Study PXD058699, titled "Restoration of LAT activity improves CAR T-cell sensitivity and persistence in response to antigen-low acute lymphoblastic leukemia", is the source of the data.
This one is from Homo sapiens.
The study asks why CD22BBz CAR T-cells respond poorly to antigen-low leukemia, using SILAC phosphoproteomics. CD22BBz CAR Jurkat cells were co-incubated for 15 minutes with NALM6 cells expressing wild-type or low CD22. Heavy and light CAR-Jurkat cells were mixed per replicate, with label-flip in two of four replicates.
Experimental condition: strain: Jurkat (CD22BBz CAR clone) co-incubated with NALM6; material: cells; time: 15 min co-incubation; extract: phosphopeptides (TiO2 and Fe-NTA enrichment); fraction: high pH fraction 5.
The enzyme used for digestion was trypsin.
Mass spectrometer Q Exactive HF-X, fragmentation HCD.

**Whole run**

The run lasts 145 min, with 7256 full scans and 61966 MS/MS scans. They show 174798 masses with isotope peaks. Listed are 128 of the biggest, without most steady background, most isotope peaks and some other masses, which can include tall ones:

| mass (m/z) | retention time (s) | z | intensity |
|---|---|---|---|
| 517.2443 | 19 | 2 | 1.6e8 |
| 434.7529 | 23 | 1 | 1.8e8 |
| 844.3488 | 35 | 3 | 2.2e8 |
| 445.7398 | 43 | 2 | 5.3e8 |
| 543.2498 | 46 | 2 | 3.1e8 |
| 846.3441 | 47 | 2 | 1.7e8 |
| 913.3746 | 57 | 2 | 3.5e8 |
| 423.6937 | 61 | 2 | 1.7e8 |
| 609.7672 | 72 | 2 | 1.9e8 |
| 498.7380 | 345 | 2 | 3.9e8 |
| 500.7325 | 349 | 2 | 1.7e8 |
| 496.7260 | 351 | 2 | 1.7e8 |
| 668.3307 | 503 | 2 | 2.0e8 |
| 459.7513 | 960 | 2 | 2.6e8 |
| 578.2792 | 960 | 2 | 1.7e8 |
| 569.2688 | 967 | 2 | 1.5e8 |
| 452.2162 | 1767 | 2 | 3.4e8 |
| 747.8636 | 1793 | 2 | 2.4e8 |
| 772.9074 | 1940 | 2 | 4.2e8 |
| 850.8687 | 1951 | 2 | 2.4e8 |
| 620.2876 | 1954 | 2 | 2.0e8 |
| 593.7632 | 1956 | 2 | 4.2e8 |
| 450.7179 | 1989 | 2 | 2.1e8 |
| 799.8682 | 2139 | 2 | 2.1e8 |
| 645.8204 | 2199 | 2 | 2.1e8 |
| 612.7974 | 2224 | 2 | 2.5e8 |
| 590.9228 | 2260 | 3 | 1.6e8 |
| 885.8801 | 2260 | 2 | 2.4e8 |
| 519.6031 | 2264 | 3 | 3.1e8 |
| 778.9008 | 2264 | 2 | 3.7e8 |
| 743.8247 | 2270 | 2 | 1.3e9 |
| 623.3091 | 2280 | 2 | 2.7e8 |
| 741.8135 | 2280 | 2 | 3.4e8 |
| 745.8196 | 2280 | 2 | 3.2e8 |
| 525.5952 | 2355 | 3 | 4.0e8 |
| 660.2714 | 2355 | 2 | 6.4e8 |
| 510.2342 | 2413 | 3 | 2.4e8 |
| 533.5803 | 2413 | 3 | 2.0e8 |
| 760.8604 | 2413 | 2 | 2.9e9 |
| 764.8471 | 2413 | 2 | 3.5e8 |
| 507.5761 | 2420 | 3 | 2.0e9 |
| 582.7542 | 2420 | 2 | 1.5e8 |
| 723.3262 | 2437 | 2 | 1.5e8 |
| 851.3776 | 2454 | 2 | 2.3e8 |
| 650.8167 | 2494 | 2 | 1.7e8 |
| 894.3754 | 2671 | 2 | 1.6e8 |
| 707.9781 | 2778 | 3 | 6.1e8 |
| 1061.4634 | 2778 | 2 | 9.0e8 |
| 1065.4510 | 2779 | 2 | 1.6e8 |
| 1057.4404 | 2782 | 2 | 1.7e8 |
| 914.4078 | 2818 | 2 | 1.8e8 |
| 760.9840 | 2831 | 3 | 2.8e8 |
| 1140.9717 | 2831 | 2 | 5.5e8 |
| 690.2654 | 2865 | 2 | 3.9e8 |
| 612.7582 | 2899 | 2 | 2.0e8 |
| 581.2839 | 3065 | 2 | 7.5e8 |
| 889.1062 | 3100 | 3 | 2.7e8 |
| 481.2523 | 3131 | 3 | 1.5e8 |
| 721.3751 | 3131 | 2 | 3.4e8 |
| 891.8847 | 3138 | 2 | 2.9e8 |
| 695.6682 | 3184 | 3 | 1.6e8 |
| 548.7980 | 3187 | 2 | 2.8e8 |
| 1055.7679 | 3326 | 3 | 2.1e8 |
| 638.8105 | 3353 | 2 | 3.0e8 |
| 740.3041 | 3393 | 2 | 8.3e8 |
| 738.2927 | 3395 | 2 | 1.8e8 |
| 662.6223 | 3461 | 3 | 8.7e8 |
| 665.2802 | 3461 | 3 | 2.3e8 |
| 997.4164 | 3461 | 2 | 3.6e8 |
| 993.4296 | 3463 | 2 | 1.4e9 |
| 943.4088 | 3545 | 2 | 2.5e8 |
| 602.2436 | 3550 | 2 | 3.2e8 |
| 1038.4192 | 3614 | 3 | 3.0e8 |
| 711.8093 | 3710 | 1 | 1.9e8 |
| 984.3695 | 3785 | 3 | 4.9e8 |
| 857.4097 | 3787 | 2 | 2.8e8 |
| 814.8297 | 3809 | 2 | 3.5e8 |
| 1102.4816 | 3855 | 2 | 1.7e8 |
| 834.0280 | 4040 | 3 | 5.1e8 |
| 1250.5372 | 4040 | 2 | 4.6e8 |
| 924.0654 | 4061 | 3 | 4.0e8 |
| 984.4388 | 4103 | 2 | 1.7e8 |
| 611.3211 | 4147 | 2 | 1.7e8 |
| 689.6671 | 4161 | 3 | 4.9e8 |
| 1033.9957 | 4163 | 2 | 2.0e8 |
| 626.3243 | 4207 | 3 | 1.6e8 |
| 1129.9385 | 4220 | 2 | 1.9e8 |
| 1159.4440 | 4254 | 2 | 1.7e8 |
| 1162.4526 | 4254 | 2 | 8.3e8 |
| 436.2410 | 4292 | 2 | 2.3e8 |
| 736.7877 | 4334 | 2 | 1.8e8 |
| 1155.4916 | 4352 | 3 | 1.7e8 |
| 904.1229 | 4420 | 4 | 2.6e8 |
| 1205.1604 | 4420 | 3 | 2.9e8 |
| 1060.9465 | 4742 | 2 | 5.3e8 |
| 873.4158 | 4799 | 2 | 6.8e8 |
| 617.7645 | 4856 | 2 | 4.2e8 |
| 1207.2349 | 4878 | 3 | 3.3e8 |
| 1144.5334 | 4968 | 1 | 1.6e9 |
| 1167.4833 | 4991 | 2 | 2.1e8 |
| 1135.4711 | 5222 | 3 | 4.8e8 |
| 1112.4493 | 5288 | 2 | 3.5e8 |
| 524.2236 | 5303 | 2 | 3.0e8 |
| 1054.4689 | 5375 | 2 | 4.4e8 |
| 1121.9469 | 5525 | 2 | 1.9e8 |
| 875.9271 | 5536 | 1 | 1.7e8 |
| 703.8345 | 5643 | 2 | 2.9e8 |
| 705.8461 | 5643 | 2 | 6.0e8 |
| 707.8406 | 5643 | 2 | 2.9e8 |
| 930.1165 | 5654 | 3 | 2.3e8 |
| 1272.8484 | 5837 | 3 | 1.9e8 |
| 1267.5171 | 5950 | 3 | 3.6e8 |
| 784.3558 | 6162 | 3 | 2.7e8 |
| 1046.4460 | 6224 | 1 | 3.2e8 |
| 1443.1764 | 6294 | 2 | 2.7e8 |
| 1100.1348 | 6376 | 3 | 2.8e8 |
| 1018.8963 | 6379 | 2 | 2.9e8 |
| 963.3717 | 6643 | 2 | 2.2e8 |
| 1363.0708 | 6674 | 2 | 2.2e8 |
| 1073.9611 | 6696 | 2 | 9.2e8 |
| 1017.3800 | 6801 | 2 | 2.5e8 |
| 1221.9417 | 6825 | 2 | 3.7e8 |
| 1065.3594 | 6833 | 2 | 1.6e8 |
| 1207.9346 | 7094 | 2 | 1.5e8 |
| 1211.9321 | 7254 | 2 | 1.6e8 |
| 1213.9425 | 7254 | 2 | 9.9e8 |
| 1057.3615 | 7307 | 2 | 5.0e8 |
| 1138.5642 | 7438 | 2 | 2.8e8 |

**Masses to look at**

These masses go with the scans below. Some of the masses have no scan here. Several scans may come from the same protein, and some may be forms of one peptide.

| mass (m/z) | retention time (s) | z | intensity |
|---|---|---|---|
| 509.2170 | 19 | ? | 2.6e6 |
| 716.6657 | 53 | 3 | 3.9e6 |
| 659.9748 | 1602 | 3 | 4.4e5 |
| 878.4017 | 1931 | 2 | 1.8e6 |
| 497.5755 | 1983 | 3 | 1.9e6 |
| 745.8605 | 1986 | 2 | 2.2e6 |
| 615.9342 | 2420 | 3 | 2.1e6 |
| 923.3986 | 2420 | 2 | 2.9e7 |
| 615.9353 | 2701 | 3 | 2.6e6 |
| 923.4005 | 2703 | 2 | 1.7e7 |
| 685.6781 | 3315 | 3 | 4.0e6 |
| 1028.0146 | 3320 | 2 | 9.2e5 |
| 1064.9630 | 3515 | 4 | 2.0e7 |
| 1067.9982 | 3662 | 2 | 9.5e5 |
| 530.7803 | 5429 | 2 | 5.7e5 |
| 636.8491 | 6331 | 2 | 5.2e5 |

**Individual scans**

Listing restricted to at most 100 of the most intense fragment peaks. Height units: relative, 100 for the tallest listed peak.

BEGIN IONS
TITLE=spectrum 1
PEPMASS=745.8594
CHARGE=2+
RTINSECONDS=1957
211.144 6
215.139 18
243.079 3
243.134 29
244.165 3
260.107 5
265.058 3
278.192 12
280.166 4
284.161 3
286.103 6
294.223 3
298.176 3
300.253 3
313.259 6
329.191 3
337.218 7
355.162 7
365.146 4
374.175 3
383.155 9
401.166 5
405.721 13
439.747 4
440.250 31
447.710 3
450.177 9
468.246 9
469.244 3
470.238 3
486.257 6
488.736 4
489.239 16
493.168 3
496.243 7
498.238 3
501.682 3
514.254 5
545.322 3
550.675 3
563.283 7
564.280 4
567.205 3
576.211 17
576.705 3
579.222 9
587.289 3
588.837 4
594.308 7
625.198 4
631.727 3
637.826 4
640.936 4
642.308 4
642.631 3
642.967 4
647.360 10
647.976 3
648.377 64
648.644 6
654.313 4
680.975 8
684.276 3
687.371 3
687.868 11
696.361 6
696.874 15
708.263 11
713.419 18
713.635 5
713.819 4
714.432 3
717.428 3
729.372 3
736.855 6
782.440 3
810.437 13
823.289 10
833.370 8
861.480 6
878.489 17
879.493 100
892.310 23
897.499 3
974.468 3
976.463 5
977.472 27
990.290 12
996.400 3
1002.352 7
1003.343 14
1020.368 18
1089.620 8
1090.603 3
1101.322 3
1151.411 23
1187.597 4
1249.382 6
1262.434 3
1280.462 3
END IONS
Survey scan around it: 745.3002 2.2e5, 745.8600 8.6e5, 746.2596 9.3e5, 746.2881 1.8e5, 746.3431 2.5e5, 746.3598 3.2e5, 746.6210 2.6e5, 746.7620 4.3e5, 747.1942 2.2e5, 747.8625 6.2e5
Likeliest peptide: ESSPIPS[+79.9663]PTSDR[+6.0201]K[+4.0251]
Probability correct: 98%
Explained peaks:
SPI-H2O internal 280.17
b3-H2O 286.10
SPI internal 298.18
y2 313.26
b4-H2O 383.16
b4 401.17
y8-H3PO4++ 440.25
a5 486.26
y8++ 489.24
b5-H2O 496.24
b5 514.25
y10-H3PO4++ 545.32
y11-H3PO4++ 588.84
y10++ 594.31
y11++ 637.83
precursor-H3PO4++ 696.87
y6 713.42
precursor-H2O++ 736.86
y7-H3PO4 782.44
y8-H3PO4 879.49
y8 977.47
y10-H3PO4 1089.62
y10 1187.60

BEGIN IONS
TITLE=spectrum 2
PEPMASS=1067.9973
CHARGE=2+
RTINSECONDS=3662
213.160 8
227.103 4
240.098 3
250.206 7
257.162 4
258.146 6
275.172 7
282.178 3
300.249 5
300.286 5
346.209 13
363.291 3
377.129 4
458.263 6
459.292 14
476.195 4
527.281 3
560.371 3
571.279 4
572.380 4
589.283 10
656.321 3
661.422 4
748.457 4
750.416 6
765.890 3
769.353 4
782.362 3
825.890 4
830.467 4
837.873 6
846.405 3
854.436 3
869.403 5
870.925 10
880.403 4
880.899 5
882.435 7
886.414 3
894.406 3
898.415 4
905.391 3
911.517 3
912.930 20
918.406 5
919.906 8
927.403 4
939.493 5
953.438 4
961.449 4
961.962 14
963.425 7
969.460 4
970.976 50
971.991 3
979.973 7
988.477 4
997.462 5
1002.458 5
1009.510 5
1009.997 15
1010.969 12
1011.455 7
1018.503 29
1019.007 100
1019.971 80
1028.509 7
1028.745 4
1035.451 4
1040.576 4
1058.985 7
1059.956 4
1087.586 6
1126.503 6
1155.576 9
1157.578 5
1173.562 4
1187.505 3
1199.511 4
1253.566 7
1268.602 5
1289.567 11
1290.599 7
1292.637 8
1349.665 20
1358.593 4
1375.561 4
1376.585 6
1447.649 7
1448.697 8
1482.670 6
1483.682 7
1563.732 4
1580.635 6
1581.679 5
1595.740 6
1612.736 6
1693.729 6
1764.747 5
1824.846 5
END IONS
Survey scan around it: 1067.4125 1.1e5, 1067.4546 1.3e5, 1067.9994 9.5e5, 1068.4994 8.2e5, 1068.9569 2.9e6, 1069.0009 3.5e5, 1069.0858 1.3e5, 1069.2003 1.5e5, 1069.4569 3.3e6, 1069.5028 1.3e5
Likeliest peptide: IVSSSDVGHDEYSTQS[+79.9663]LVK[+4.0251]
Probability correct: 80%
Alternative assignments: IVSSSDVGHDEYST[+79.9663]QSLVK[+4.0251], 15%
Explained peaks (top candidate):
b2 213.16
y2 250.21
b3-H2O 282.18
y3 363.29
SSSD internal 377.13
y5-H3PO4 560.37
b6-H2O 571.28
b6 589.28
y6-H3PO4 661.42
y7-H3PO4 748.46
b16-H3PO4++ 837.87
a9 854.44
b9 882.44
b17-H3PO4++ 894.41
y8-H3PO4 911.52
y17-H3PO4++ 912.93
y16++ 918.41
a10 969.46
b10 997.46
y18-H2O++ 1002.46
y18++ 1011.46
precursor-H3PO4++ 1019.01
precursor-H2O++ 1058.99
b11 1126.50
y10-H3PO4 1155.58
y10 1253.57
b12 1289.57
y11-H3PO4 1292.64
y12-H3PO4 1349.67
b13-H2O 1358.59
y12 1447.65
y17-H3PO4 1824.85

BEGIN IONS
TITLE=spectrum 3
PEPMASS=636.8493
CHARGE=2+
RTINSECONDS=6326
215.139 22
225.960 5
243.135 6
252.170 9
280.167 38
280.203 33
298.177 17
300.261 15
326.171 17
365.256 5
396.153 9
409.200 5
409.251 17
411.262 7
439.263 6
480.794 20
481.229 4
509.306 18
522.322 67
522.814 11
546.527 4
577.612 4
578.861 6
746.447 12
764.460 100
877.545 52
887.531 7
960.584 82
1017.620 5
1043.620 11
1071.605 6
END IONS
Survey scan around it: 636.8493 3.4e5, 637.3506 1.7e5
Likeliest peptide: LTT[+79.9663]LELLEVR[+6.0201]
Probability correct: 99%
Explained peaks:
b2 215.14
LE internal 243.14
b3-H3PO4 298.18
b3 396.15
y3 409.25
b4-H3PO4 411.26
y8-H3PO4++ 480.79
y6-H2O 746.45
y6 764.46
y7 877.55
y8-H3PO4 960.58

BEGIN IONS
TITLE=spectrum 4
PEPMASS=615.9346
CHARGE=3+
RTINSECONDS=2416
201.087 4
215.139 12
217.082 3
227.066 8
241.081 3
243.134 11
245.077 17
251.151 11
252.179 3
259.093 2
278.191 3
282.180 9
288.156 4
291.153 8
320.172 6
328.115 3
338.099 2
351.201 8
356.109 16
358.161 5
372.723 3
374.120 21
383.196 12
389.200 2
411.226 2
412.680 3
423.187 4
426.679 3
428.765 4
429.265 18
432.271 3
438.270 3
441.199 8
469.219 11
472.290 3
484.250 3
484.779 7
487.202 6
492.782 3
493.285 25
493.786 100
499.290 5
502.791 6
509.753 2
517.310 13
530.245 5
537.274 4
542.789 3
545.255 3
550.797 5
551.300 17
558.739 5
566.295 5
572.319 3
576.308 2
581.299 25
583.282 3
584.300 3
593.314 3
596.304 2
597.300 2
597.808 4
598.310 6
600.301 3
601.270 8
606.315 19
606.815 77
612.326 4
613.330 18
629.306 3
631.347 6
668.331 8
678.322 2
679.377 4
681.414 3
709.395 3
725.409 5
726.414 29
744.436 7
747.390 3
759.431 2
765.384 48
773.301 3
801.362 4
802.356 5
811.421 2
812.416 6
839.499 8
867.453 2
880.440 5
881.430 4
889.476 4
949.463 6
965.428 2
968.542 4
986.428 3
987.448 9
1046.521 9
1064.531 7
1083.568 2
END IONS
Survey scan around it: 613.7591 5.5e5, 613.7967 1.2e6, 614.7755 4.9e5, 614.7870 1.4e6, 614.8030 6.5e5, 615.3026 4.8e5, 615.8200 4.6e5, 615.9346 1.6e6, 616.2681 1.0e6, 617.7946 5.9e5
Likeliest peptide: TSSK[+4.0251]ES[+79.9663]S[+79.9663]PIPSPTSDR[+6.0201]
Probability correct: 40%
Alternative assignments: TS[+79.9663]SK[+4.0251]ESS[+79.9663]PIPSPTSDR[+6.0201], 25%; TSS[+79.9663]K[+4.0251]ESS[+79.9663]PIPSPTSDR[+6.0201], 20%; T[+79.9663]SSK[+4.0251]ESS[+79.9663]PIPSPTSDR[+6.0201], 10%
Explained peaks (top candidate):
y5++ 291.15
y3 383.20
y4 484.25
y5 581.30
precursor-H3PO4+++ 583.28
y6 668.33
y7 765.38
b7-H3PO4 773.30

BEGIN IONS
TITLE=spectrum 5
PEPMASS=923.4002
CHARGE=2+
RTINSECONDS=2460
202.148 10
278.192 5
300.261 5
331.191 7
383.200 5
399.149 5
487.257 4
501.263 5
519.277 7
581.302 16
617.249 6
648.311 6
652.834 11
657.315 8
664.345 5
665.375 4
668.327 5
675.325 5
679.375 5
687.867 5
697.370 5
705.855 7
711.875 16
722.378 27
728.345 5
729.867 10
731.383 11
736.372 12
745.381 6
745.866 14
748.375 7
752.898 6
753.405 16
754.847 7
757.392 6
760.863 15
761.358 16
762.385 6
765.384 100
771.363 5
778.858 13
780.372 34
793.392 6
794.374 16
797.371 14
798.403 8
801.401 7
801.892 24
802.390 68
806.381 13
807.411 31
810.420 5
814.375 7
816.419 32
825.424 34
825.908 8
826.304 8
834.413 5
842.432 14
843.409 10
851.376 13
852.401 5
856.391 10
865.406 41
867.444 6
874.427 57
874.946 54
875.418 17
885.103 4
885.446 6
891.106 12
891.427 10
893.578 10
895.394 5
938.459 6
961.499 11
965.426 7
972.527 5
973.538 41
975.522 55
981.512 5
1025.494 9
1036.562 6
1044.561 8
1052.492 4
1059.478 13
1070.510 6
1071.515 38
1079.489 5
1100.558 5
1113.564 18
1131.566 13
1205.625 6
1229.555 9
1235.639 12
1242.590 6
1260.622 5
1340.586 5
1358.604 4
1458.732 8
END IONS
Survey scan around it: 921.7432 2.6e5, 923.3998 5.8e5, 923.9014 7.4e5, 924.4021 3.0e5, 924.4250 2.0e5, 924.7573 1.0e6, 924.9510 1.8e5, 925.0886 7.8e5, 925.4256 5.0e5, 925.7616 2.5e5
Likeliest peptide: TSS[+79.9663]K[+4.0251]ESS[+79.9663]PIPSPTSDR[+6.0201]
Probability correct: 65%
Alternative assignments: T[+79.9663]SSK[+4.0251]ESS[+79.9663]PIPSPTSDR[+6.0201], 20%; TS[+79.9663]SK[+4.0251]ESS[+79.9663]PIPSPTSDR[+6.0201], 5%; TSS[+79.9663]K[+4.0251]ES[+79.9663]SPIPSPTSDR[+6.0201], 5%
Explained peaks (top candidate):
y3 383.20
b5-H3PO4 519.28
y5 581.30
b5 617.25
y6 668.33
y13++ 745.87
y7 765.38
y14-H3PO4++ 780.37
y9 975.52
y11-H3PO4 1131.57
y11 1229.56
y12-H3PO4 1260.62
y12-H2O 1340.59
y12 1358.60

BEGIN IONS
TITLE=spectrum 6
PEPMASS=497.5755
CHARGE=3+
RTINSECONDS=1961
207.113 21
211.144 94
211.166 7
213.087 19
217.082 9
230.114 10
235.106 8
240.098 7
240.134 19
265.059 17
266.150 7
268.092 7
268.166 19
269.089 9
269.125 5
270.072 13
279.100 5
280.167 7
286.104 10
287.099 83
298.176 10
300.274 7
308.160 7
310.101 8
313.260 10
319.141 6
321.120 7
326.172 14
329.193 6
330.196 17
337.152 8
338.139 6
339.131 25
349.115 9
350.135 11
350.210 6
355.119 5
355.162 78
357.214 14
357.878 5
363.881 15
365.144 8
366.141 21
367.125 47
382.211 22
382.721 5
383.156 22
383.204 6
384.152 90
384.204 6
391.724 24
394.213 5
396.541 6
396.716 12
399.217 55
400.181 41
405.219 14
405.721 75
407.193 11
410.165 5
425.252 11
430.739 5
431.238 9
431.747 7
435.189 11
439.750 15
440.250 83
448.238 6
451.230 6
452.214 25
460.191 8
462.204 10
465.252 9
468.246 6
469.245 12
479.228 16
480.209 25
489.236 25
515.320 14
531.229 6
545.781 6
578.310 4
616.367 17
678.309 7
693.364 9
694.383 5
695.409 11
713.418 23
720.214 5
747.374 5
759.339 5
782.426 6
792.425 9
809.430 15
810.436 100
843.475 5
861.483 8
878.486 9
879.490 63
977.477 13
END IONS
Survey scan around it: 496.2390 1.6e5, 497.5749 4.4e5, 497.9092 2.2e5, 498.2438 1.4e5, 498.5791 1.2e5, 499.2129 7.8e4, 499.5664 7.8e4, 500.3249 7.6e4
Same neutral mass as scan 1, at another charge and at about the same time. The peaks in common include scan 1's y2, y6, y8 and y8++.
Likeliest peptide: ESSPIPS[+79.9663]PTSDR[+6.0201]K[+4.0251]
Probability correct: 99%
Explained peaks:
b2 217.08
b3-H2O 286.10
y2 313.26
y6++ 357.21
b4-H2O 383.16
y7-H3PO4++ 391.72
y10+++ 396.54
y8-H3PO4++ 440.25
y8++ 489.24
y4 515.32
y9++ 545.78
y5 616.37
y6-H2O 695.41
y6 713.42
y8-H3PO4 879.49
y8 977.48

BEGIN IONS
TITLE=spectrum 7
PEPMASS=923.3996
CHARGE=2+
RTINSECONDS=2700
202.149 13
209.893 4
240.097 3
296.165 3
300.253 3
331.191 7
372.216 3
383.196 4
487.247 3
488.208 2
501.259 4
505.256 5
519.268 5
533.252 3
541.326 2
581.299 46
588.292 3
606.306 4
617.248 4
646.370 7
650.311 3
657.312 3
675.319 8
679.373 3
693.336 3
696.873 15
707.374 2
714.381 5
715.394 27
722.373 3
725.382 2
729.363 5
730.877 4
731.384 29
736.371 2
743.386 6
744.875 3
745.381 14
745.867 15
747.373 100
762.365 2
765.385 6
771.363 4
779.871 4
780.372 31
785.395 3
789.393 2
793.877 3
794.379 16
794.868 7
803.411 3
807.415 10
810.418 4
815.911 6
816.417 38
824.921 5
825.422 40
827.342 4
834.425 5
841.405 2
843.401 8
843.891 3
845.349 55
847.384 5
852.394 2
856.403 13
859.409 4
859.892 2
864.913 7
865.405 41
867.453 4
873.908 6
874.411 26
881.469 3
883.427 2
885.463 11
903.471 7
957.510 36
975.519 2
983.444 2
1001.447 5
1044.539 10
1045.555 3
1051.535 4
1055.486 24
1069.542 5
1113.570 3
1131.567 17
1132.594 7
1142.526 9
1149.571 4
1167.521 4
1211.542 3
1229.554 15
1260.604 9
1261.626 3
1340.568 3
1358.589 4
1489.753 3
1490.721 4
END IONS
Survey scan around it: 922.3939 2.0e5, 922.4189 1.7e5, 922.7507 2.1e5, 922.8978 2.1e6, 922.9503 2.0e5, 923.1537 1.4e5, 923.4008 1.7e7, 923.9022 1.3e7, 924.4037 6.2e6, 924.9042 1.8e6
Likeliest peptide: TSS[+79.9663]K[+4.0251]ESSPIPS[+79.9663]PTSDR[+6.0201]
Probability correct: 80%
Alternative assignments: T[+79.9663]SSK[+4.0251]ESSPIPS[+79.9663]PTSDR[+6.0201], 10%
Explained peaks (top candidate):
y2 296.17
y3 383.20
b4 488.21
b5-H3PO4 519.27
y5 581.30
b6-H3PO4 606.31
b5 617.25
y6-H3PO4 650.31
b7-H3PO4 693.34
y13-H3PO4++ 696.87
y13++ 745.87
y7-H3PO4 747.37
y14-H3PO4++ 780.37
y7-H2O 827.34
y7 845.35
precursor-H3PO4++ 874.41
b9-H3PO4 903.47
y9-H3PO4 957.51
b9-H2O 983.44
b9 1001.45
y10-H3PO4 1044.54
y9 1055.49
y11-H3PO4 1131.57
y10 1142.53
b11-H3PO4 1167.52
y11-H2O 1211.54
y11 1229.55
y12-H3PO4 1260.60
y12-H2O 1340.57
y12 1358.59
y13 1490.72

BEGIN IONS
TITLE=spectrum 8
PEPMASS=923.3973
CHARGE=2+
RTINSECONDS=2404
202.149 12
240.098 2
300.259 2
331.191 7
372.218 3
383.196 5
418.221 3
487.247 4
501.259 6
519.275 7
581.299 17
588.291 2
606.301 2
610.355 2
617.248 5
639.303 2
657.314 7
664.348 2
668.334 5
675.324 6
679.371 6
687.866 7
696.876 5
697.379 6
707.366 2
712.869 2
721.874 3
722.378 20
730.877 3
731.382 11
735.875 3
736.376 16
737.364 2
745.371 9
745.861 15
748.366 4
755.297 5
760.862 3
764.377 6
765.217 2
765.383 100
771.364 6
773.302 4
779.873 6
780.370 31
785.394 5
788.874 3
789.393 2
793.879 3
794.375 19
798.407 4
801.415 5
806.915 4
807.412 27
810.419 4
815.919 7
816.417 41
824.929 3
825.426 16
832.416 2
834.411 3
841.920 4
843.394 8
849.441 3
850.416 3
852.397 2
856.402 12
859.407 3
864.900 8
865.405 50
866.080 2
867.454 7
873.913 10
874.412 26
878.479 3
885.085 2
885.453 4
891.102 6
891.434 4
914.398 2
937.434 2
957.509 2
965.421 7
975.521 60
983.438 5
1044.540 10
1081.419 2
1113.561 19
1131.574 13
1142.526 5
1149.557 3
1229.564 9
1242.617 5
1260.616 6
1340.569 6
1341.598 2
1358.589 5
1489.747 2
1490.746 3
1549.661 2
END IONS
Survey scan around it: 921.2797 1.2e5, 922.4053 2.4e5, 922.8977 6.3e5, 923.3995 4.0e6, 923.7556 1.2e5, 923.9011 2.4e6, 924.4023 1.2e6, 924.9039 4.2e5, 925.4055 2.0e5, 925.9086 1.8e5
Likeliest peptide: TSS[+79.9663]K[+4.0251]ESS[+79.9663]PIPSPTSDR[+6.0201]
Probability correct: 75%
Alternative assignments: T[+79.9663]SSK[+4.0251]ESS[+79.9663]PIPSPTSDR[+6.0201], 15%; TS[+79.9663]SK[+4.0251]ESS[+79.9663]PIPSPTSDR[+6.0201], 5%
Explained peaks (top candidate):
y3 383.20
b5-H3PO4 519.28
y5 581.30
b6-H3PO4 606.30
b5 617.25
y6 668.33
y13-H3PO4++ 696.88
y13-H3PO4++ M+1 697.38
y13++ 745.86
y7-NH3 748.37
y7 765.38
b7-H3PO4 773.30
y14-H3PO4++ 780.37
precursor-H3PO4++ 874.41
y8 878.48
precursor-H2O++ 914.40
y9-H2O 957.51
y9 975.52
b9-H3PO4 983.44
y10-H3PO4 1044.54
b9 1081.42
y11-H3PO4 1131.57
y10 1142.53
y11 1229.56
y12-H3PO4 1260.62
y12-H2O 1340.57
y12 1358.59

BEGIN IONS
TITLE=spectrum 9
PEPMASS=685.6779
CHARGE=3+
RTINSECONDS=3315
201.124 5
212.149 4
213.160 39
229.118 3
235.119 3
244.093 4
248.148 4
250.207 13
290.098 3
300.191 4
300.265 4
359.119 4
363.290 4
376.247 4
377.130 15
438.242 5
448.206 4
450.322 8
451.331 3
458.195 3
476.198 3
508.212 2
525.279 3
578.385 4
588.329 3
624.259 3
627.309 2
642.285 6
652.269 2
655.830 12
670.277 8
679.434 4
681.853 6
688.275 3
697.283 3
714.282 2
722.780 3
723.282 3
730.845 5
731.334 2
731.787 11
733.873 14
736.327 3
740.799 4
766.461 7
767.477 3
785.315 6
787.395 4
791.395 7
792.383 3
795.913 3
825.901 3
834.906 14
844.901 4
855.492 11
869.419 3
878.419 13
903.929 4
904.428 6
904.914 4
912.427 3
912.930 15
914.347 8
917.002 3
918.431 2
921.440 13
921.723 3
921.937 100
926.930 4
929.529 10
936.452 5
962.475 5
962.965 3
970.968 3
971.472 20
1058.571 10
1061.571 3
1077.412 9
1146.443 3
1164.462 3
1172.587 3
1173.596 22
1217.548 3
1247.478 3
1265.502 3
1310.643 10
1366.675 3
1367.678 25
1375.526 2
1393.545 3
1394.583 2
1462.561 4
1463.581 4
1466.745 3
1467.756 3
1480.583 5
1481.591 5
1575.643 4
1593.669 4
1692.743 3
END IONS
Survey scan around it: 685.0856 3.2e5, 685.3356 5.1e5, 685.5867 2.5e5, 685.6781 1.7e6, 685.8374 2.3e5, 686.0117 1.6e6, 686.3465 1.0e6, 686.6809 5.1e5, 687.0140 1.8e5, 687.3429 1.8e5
Likeliest peptide: IVSSSDVGHDEYSTQSLVK[+4.0251]
Probability correct: 99%
Explained peaks:
SL internal 201.12
b2 213.16
y2 250.21
SSD internal 290.10
b3 300.19
y3 363.29
SSSD internal 377.13
y4 450.32
y5 578.39
y11++ 655.83
y6 679.43
y13++ 733.87
y7 766.46
y14++ 791.40
y15-H2O++ 825.90
y15++ 834.91
y16-H2O++ 869.42
y16++ 878.42
y17-H2O++ 912.93
y17++ 921.94
y8 929.53
y18-H2O++ 962.48
y18-NH3++ 962.97
y18++ 971.47
y9 1058.57
y10 1173.60
y11 1310.64
y12 1367.68
y13 1466.75
y13 M+1 1467.76
b16 1692.74

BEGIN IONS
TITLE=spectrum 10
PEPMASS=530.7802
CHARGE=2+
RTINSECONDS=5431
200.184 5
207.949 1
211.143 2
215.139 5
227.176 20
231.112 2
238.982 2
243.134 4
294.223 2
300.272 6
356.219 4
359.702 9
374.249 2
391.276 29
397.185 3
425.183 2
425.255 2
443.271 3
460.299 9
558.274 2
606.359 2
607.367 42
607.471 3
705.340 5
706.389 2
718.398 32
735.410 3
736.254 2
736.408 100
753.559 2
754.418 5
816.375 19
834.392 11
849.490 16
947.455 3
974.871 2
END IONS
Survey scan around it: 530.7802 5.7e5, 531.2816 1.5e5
Likeliest peptide: LIEFS[+79.9663]PLR[+6.0201]
Probability correct: 99%
Explained peaks:
PL internal 211.14
IE-CO internal 215.14
b2 227.18
IE internal 243.13
y2 294.22
b3 356.22
y3-NH3 374.25
y3 391.28
y7-H3PO4++ 425.26
y4-H3PO4 460.30
y4 558.27
y5-H3PO4 607.37
y5 705.34
y6-H3PO4 736.41
y6-H2O 816.38
y6 834.39
y7-H3PO4 849.49
y7 947.46

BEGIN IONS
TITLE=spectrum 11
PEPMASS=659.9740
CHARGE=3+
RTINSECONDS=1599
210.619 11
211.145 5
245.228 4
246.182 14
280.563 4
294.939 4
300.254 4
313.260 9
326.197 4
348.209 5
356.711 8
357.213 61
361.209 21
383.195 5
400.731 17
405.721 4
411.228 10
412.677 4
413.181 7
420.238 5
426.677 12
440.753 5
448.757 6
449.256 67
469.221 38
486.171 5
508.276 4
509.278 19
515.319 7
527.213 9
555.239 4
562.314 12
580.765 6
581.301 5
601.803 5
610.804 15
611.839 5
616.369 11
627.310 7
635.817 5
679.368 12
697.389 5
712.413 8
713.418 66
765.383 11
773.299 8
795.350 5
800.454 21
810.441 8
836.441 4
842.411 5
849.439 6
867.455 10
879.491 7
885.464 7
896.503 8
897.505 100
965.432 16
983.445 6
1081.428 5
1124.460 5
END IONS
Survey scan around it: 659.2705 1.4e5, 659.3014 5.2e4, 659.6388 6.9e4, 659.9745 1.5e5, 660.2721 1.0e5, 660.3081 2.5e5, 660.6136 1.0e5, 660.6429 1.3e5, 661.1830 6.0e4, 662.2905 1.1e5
Likeliest peptide: TS[+79.9663]SK[+4.0251]ESS[+79.9663]PIPSPTSDR[+6.0201]K[+4.0251]
Probability correct: 20%
Alternative assignments: T[+79.9663]SSK[+4.0251]ESS[+79.9663]PIPSPTSDR[+6.0201]K[+4.0251], 15%; TSS[+79.9663]K[+4.0251]ESS[+79.9663]PIPSPTSDR[+6.0201]K[+4.0251], 15%; TSSK[+4.0251]ES[+79.9663]S[+79.9663]PIPSPTSDR[+6.0201]K[+4.0251], 10%
Explained peaks (top candidate):
PI internal 211.15
y2 313.26
y6-H2O++ 348.21
y6++ 357.21
PSPT internal 383.20
y7++ 400.73
y8++ 449.26
y4 515.32
y5 616.37
y6 713.42
b7-H3PO4 773.30
y7 800.45
y8-H2O 879.49
y8 897.51
b9-H3PO4 983.45
b9 1081.43

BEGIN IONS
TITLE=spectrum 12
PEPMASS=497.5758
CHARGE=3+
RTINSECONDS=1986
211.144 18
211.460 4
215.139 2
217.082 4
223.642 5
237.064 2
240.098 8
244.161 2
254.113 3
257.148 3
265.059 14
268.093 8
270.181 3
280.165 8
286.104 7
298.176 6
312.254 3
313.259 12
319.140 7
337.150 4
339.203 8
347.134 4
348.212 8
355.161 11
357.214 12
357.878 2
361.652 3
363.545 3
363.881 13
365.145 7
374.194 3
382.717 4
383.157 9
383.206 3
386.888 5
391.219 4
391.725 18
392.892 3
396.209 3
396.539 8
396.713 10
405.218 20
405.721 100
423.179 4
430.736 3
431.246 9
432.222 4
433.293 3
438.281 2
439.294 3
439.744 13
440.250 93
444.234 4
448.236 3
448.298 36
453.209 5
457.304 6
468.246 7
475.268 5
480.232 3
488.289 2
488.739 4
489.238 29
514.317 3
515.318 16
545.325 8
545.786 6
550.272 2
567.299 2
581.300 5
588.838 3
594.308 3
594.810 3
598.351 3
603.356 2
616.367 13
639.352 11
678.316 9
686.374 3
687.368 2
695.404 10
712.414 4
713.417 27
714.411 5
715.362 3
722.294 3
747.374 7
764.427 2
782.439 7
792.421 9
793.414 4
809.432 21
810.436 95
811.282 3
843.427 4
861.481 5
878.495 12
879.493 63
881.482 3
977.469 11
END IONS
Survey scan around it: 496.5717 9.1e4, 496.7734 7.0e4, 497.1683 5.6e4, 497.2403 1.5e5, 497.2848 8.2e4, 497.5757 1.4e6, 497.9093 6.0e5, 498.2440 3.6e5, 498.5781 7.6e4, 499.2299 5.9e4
Same precursor as scan 6 and at about the same time. Recurring here: that scan's y4, y5, y6, y6++, y8, y8++, y9++ and y10+++.
Likeliest peptide: ESSPIPS[+79.9663]PTSDR[+6.0201]K[+4.0251]
Probability correct: 99%
Explained peaks:
b2 217.08
SPI-H2O internal 280.17
b3-H2O 286.10
SPI internal 298.18
y2 313.26
y6++ 357.21
b4-H2O 383.16
y7-H3PO4++ 391.73
y10+++ 396.54
y8-H3PO4++ 440.25
y8-H2O++ 480.23
y8++ 489.24
y4 515.32
y9++ 545.79
y11-H3PO4++ 588.84
y10++ 594.31
y10++ M+1 594.81
y5-H2O 598.35
y5 616.37
y6-H2O 695.40
y6 713.42
y7-H3PO4 782.44
y8-H3PO4 879.49
y8 977.47

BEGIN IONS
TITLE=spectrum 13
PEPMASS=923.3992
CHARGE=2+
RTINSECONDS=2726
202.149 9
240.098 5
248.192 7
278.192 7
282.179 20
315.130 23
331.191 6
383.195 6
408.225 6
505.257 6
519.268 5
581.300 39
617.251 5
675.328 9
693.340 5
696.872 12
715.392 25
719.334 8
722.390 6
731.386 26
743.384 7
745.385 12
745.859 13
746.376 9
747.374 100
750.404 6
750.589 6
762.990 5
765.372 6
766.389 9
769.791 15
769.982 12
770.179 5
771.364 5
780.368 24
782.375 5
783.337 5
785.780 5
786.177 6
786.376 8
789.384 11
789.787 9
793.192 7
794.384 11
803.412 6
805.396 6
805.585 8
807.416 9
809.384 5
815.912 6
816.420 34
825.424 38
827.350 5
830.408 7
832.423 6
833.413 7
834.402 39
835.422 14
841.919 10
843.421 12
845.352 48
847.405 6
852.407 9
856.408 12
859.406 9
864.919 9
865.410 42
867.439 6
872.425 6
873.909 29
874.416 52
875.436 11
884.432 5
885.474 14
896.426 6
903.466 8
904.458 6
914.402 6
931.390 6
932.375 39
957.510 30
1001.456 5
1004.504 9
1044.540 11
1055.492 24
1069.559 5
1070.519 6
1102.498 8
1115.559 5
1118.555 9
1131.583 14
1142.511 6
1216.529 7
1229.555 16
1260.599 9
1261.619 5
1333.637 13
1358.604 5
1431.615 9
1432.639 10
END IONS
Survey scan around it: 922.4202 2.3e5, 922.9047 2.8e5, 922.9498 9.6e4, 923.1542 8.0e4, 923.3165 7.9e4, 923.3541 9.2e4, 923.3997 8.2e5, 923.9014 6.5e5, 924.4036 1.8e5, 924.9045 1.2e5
Likeliest peptide: TSS[+79.9663]K[+4.0251]ESSPIPS[+79.9663]PTSDR[+6.0201]
Probability correct: 45%
Alternative assignments: T[+79.9663]SSK[+4.0251]ESSPIPS[+79.9663]PTSDR[+6.0201], 35%; TS[+79.9663]SK[+4.0251]ESSPIPS[+79.9663]PTSDR[+6.0201], 15%
Explained peaks (top candidate):
y3 383.20
b5-H3PO4 519.27
y5 581.30
b5 617.25
b7-H3PO4 693.34
y13-H3PO4++ 696.87
y13++ 745.86
y7-H3PO4 747.37
y14-H3PO4++ 780.37
y7-H2O 827.35
y7 845.35
precursor-H3PO4++ 874.42
b9-H3PO4 903.47
precursor-H2O++ 914.40
y9-H3PO4 957.51
b9 1001.46
y10-H3PO4 1044.54
y9 1055.49
y11-H3PO4 1131.58
y10 1142.51
y11 1229.56
y12-H3PO4 1260.60
y12 1358.60

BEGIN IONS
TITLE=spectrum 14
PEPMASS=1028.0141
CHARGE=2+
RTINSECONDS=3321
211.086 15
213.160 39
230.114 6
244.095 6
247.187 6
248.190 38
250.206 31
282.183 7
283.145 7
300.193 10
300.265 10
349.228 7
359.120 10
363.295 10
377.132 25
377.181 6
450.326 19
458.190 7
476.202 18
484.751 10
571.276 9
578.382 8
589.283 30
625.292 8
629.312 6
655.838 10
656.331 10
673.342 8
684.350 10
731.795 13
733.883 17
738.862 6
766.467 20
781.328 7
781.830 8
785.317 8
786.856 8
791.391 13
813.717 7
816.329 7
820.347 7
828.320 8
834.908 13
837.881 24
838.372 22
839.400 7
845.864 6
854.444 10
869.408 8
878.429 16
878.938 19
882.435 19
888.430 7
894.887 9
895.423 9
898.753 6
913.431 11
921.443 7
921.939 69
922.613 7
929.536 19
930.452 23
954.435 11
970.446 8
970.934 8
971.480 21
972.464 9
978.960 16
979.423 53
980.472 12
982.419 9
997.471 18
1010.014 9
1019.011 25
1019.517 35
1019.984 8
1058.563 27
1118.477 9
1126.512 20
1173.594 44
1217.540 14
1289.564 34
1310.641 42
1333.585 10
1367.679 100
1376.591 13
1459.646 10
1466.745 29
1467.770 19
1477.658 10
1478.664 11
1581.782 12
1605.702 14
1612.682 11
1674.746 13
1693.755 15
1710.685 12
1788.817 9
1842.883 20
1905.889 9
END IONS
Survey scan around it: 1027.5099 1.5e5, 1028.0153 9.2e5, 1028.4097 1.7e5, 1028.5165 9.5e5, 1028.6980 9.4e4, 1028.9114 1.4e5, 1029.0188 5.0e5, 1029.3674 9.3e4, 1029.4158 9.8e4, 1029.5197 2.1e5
The same neutral mass as scan 9, in a different charge state and at about the same time. Shared peaks include scan 9's y12, y13, y13++, y14++, y15++, y16++, y17++ and y18++.
Likeliest peptide: IVSSSDVGHDEYSTQSLVK[+4.0251]
Probability correct: 99%
Explained peaks:
b2 213.16
TQ internal 230.11
y2 250.21
b3-H2O 282.18
b3 300.19
y3 363.30
SSSD internal 377.13
y4 450.33
b6-H2O 571.28
y5 578.38
b6 589.28
y11++ 655.84
y12++ 684.35
y13++ 733.88
y7 766.47
y14++ 791.39
y15++ 834.91
b16-H2O++ 837.88
b16-NH3++ 838.37
a9 854.44
y16-H2O++ 869.41
y16++ 878.43
y16++ M+1 878.94
b9 882.44
b17-NH3++ 894.89
y17-NH3++ 913.43
y17++ 921.94
y8 929.54
y18++ 971.48
b10 997.47
precursor-H2O++ 1019.01
precursor-NH3++ 1019.52
y9 1058.56
b11 1126.51
y10 1173.59
b12 1289.56
y11 1310.64
y12 1367.68
b13 1376.59
b14-H2O 1459.65
y13 1466.75
b14 1477.66
b14 M+1 1478.66
y14 1581.78
b15 1605.70
b16-H2O 1674.75
b17-NH3 1788.82
y17 1842.88

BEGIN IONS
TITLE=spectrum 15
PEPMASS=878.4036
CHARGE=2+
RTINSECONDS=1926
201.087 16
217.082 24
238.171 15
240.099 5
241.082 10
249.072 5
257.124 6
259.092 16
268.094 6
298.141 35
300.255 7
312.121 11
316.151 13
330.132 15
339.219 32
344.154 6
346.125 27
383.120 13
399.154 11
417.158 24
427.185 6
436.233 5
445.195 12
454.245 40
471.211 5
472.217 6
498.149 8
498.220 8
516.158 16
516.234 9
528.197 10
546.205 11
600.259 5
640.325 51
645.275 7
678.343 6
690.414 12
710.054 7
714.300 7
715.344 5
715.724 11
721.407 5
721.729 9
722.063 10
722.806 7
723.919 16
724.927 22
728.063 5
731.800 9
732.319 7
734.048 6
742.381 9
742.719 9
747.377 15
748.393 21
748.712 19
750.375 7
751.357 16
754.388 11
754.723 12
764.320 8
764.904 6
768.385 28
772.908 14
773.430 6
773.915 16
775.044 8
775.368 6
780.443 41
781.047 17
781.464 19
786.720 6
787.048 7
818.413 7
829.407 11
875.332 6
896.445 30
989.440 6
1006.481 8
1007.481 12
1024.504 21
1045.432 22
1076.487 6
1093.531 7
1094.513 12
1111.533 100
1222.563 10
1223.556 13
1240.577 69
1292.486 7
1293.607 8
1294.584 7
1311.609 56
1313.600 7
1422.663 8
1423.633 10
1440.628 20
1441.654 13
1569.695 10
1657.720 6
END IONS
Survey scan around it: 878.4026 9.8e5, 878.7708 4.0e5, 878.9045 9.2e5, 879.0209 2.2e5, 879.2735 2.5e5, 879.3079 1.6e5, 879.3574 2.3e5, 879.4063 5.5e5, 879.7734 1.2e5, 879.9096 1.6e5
Likeliest peptide: VSEEAESQQQWDTSK[+4.0251]
Probability correct: 99%
Explained peaks:
EA internal 201.09
SE internal 217.08
y2 238.17
EE-H2O internal 241.08
QQ internal 257.12
EE internal 259.09
b3-H2O 298.14
EEA-H2O internal 312.12
b3 316.15
EEA internal 330.13
y3 339.22
SQQ internal 344.15
SEE internal 346.13
b4-H2O 427.19
y4-H2O 436.23
b4 445.20
y4 454.25
SQQQ internal 472.22
b5-H2O 498.22
b5 516.23
y5 640.33
b6 645.28
b7-H2O 714.30
y6-H2O 750.38
y6-NH3 751.36
y6 768.39
y7 896.45
y8-NH3 1007.48
y8 1024.50
y9-H2O 1093.53
y9-NH3 1094.51
y9 1111.53
y10-H2O 1222.56
y10-NH3 1223.56
y10 1240.58
y11-H2O 1293.61
y11-NH3 1294.58
y11 1311.61
y12-NH3 1423.63
y13 1569.70

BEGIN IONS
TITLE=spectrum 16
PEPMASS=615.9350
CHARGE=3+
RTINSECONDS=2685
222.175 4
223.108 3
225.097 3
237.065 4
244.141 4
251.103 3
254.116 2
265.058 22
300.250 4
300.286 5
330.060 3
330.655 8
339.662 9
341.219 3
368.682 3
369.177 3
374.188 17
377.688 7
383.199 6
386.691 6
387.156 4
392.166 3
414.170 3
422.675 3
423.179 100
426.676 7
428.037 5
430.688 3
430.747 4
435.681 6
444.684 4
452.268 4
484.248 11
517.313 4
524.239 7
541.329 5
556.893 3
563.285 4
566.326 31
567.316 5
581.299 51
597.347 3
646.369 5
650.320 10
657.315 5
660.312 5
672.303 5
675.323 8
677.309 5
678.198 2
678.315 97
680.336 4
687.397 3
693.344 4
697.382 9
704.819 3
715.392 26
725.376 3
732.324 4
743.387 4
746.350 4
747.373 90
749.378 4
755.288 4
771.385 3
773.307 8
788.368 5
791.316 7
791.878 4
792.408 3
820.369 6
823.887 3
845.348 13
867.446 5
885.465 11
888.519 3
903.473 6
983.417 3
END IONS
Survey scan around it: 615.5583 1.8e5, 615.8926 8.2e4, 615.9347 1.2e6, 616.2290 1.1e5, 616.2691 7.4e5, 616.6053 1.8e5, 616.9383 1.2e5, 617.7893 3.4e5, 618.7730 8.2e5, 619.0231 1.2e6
Likeliest peptide: TS[+79.9663]SK[+4.0251]ESSPIPS[+79.9663]PTSDR[+6.0201]
Probability correct: 25%
Alternative assignments: TSSK[+4.0251]ESS[+79.9663]PIPS[+79.9663]PTSDR[+6.0201], 25%; TSS[+79.9663]K[+4.0251]ESSPIPS[+79.9663]PTSDR[+6.0201], 20%; TSSK[+4.0251]ES[+79.9663]SPIPS[+79.9663]PTSDR[+6.0201], 20%
Explained peaks (top candidate):
PS[+79.9663]-CO internal 237.07
PS[+79.9663] internal 265.06
y7-H3PO4++ 374.19
y3 383.20
b7-H2O++ 387.16
y7-H2O++ 414.17
y7++ 423.18
b8-H2O++ 435.68
b8++ 444.68
y4 484.25
y5-H2O 563.29
y5 581.30
y6-H3PO4 650.32
b7-H3PO4 693.34
y7-H3PO4 747.37
b7-H2O 773.31
b7 791.32
y15-H3PO4++ 823.89
y7 845.35
b9-H3PO4 903.47

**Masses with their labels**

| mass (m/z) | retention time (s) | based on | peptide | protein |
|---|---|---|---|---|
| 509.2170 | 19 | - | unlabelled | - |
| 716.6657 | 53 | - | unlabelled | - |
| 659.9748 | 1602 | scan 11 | TS[+79.9663]SK[+4.0251]ESS[+79.9663]PIPSPTSDR[+6.0201]K[+4.0251] (only a guess) | SPTBN1, if the peptide is right |
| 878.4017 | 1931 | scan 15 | VSEEAESQQQWDTSK[+4.0251] | SPTBN1 |
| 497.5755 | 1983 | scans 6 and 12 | ESSPIPS[+79.9663]PTSDR[+6.0201]K[+4.0251] | SPTBN1 |
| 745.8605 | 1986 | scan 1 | ESSPIPS[+79.9663]PTSDR[+6.0201]K[+4.0251] | SPTBN1 |
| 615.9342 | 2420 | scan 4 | TSSK[+4.0251]ES[+79.9663]S[+79.9663]PIPSPTSDR[+6.0201] (site uncertain) | SPTBN1 |
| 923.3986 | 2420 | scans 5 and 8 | TSS[+79.9663]K[+4.0251]ESS[+79.9663]PIPSPTSDR[+6.0201] (site uncertain) | SPTBN1 |
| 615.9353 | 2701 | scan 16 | TS[+79.9663]SK[+4.0251]ESSPIPS[+79.9663]PTSDR[+6.0201] (site uncertain) | SPTBN1 |
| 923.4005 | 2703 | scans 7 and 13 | TSS[+79.9663]K[+4.0251]ESSPIPS[+79.9663]PTSDR[+6.0201] (site uncertain) | SPTBN1 |
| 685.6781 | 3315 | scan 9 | IVSSSDVGHDEYSTQSLVK[+4.0251] | SPTBN1 |
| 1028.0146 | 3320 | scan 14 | IVSSSDVGHDEYSTQSLVK[+4.0251] | SPTBN1 |
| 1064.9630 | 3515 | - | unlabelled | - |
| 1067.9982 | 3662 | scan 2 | IVSSSDVGHDEYSTQS[+79.9663]LVK[+4.0251] (site uncertain) | SPTBN1 |
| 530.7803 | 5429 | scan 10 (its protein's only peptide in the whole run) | LIEFS[+79.9663]PLR[+6.0201] | GALK2 (rests on one peptide) |
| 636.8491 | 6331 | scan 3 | LTT[+79.9663]LELLEVR[+6.0201] | SPTBN1 |

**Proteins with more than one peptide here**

- Scans 1, 2, 3, 4, 5, 6, 7, 8, 9, 12, 13, 14, 15 and 16: 5 peptides of Spectrin beta chain, non-erythrocytic 1 (SPTBN1, Q01082). These scans cover residues 766-784, 2079-2088, 2109-2123 and 2159-2175 of its 2364 residues. Scan 11 may belong here too.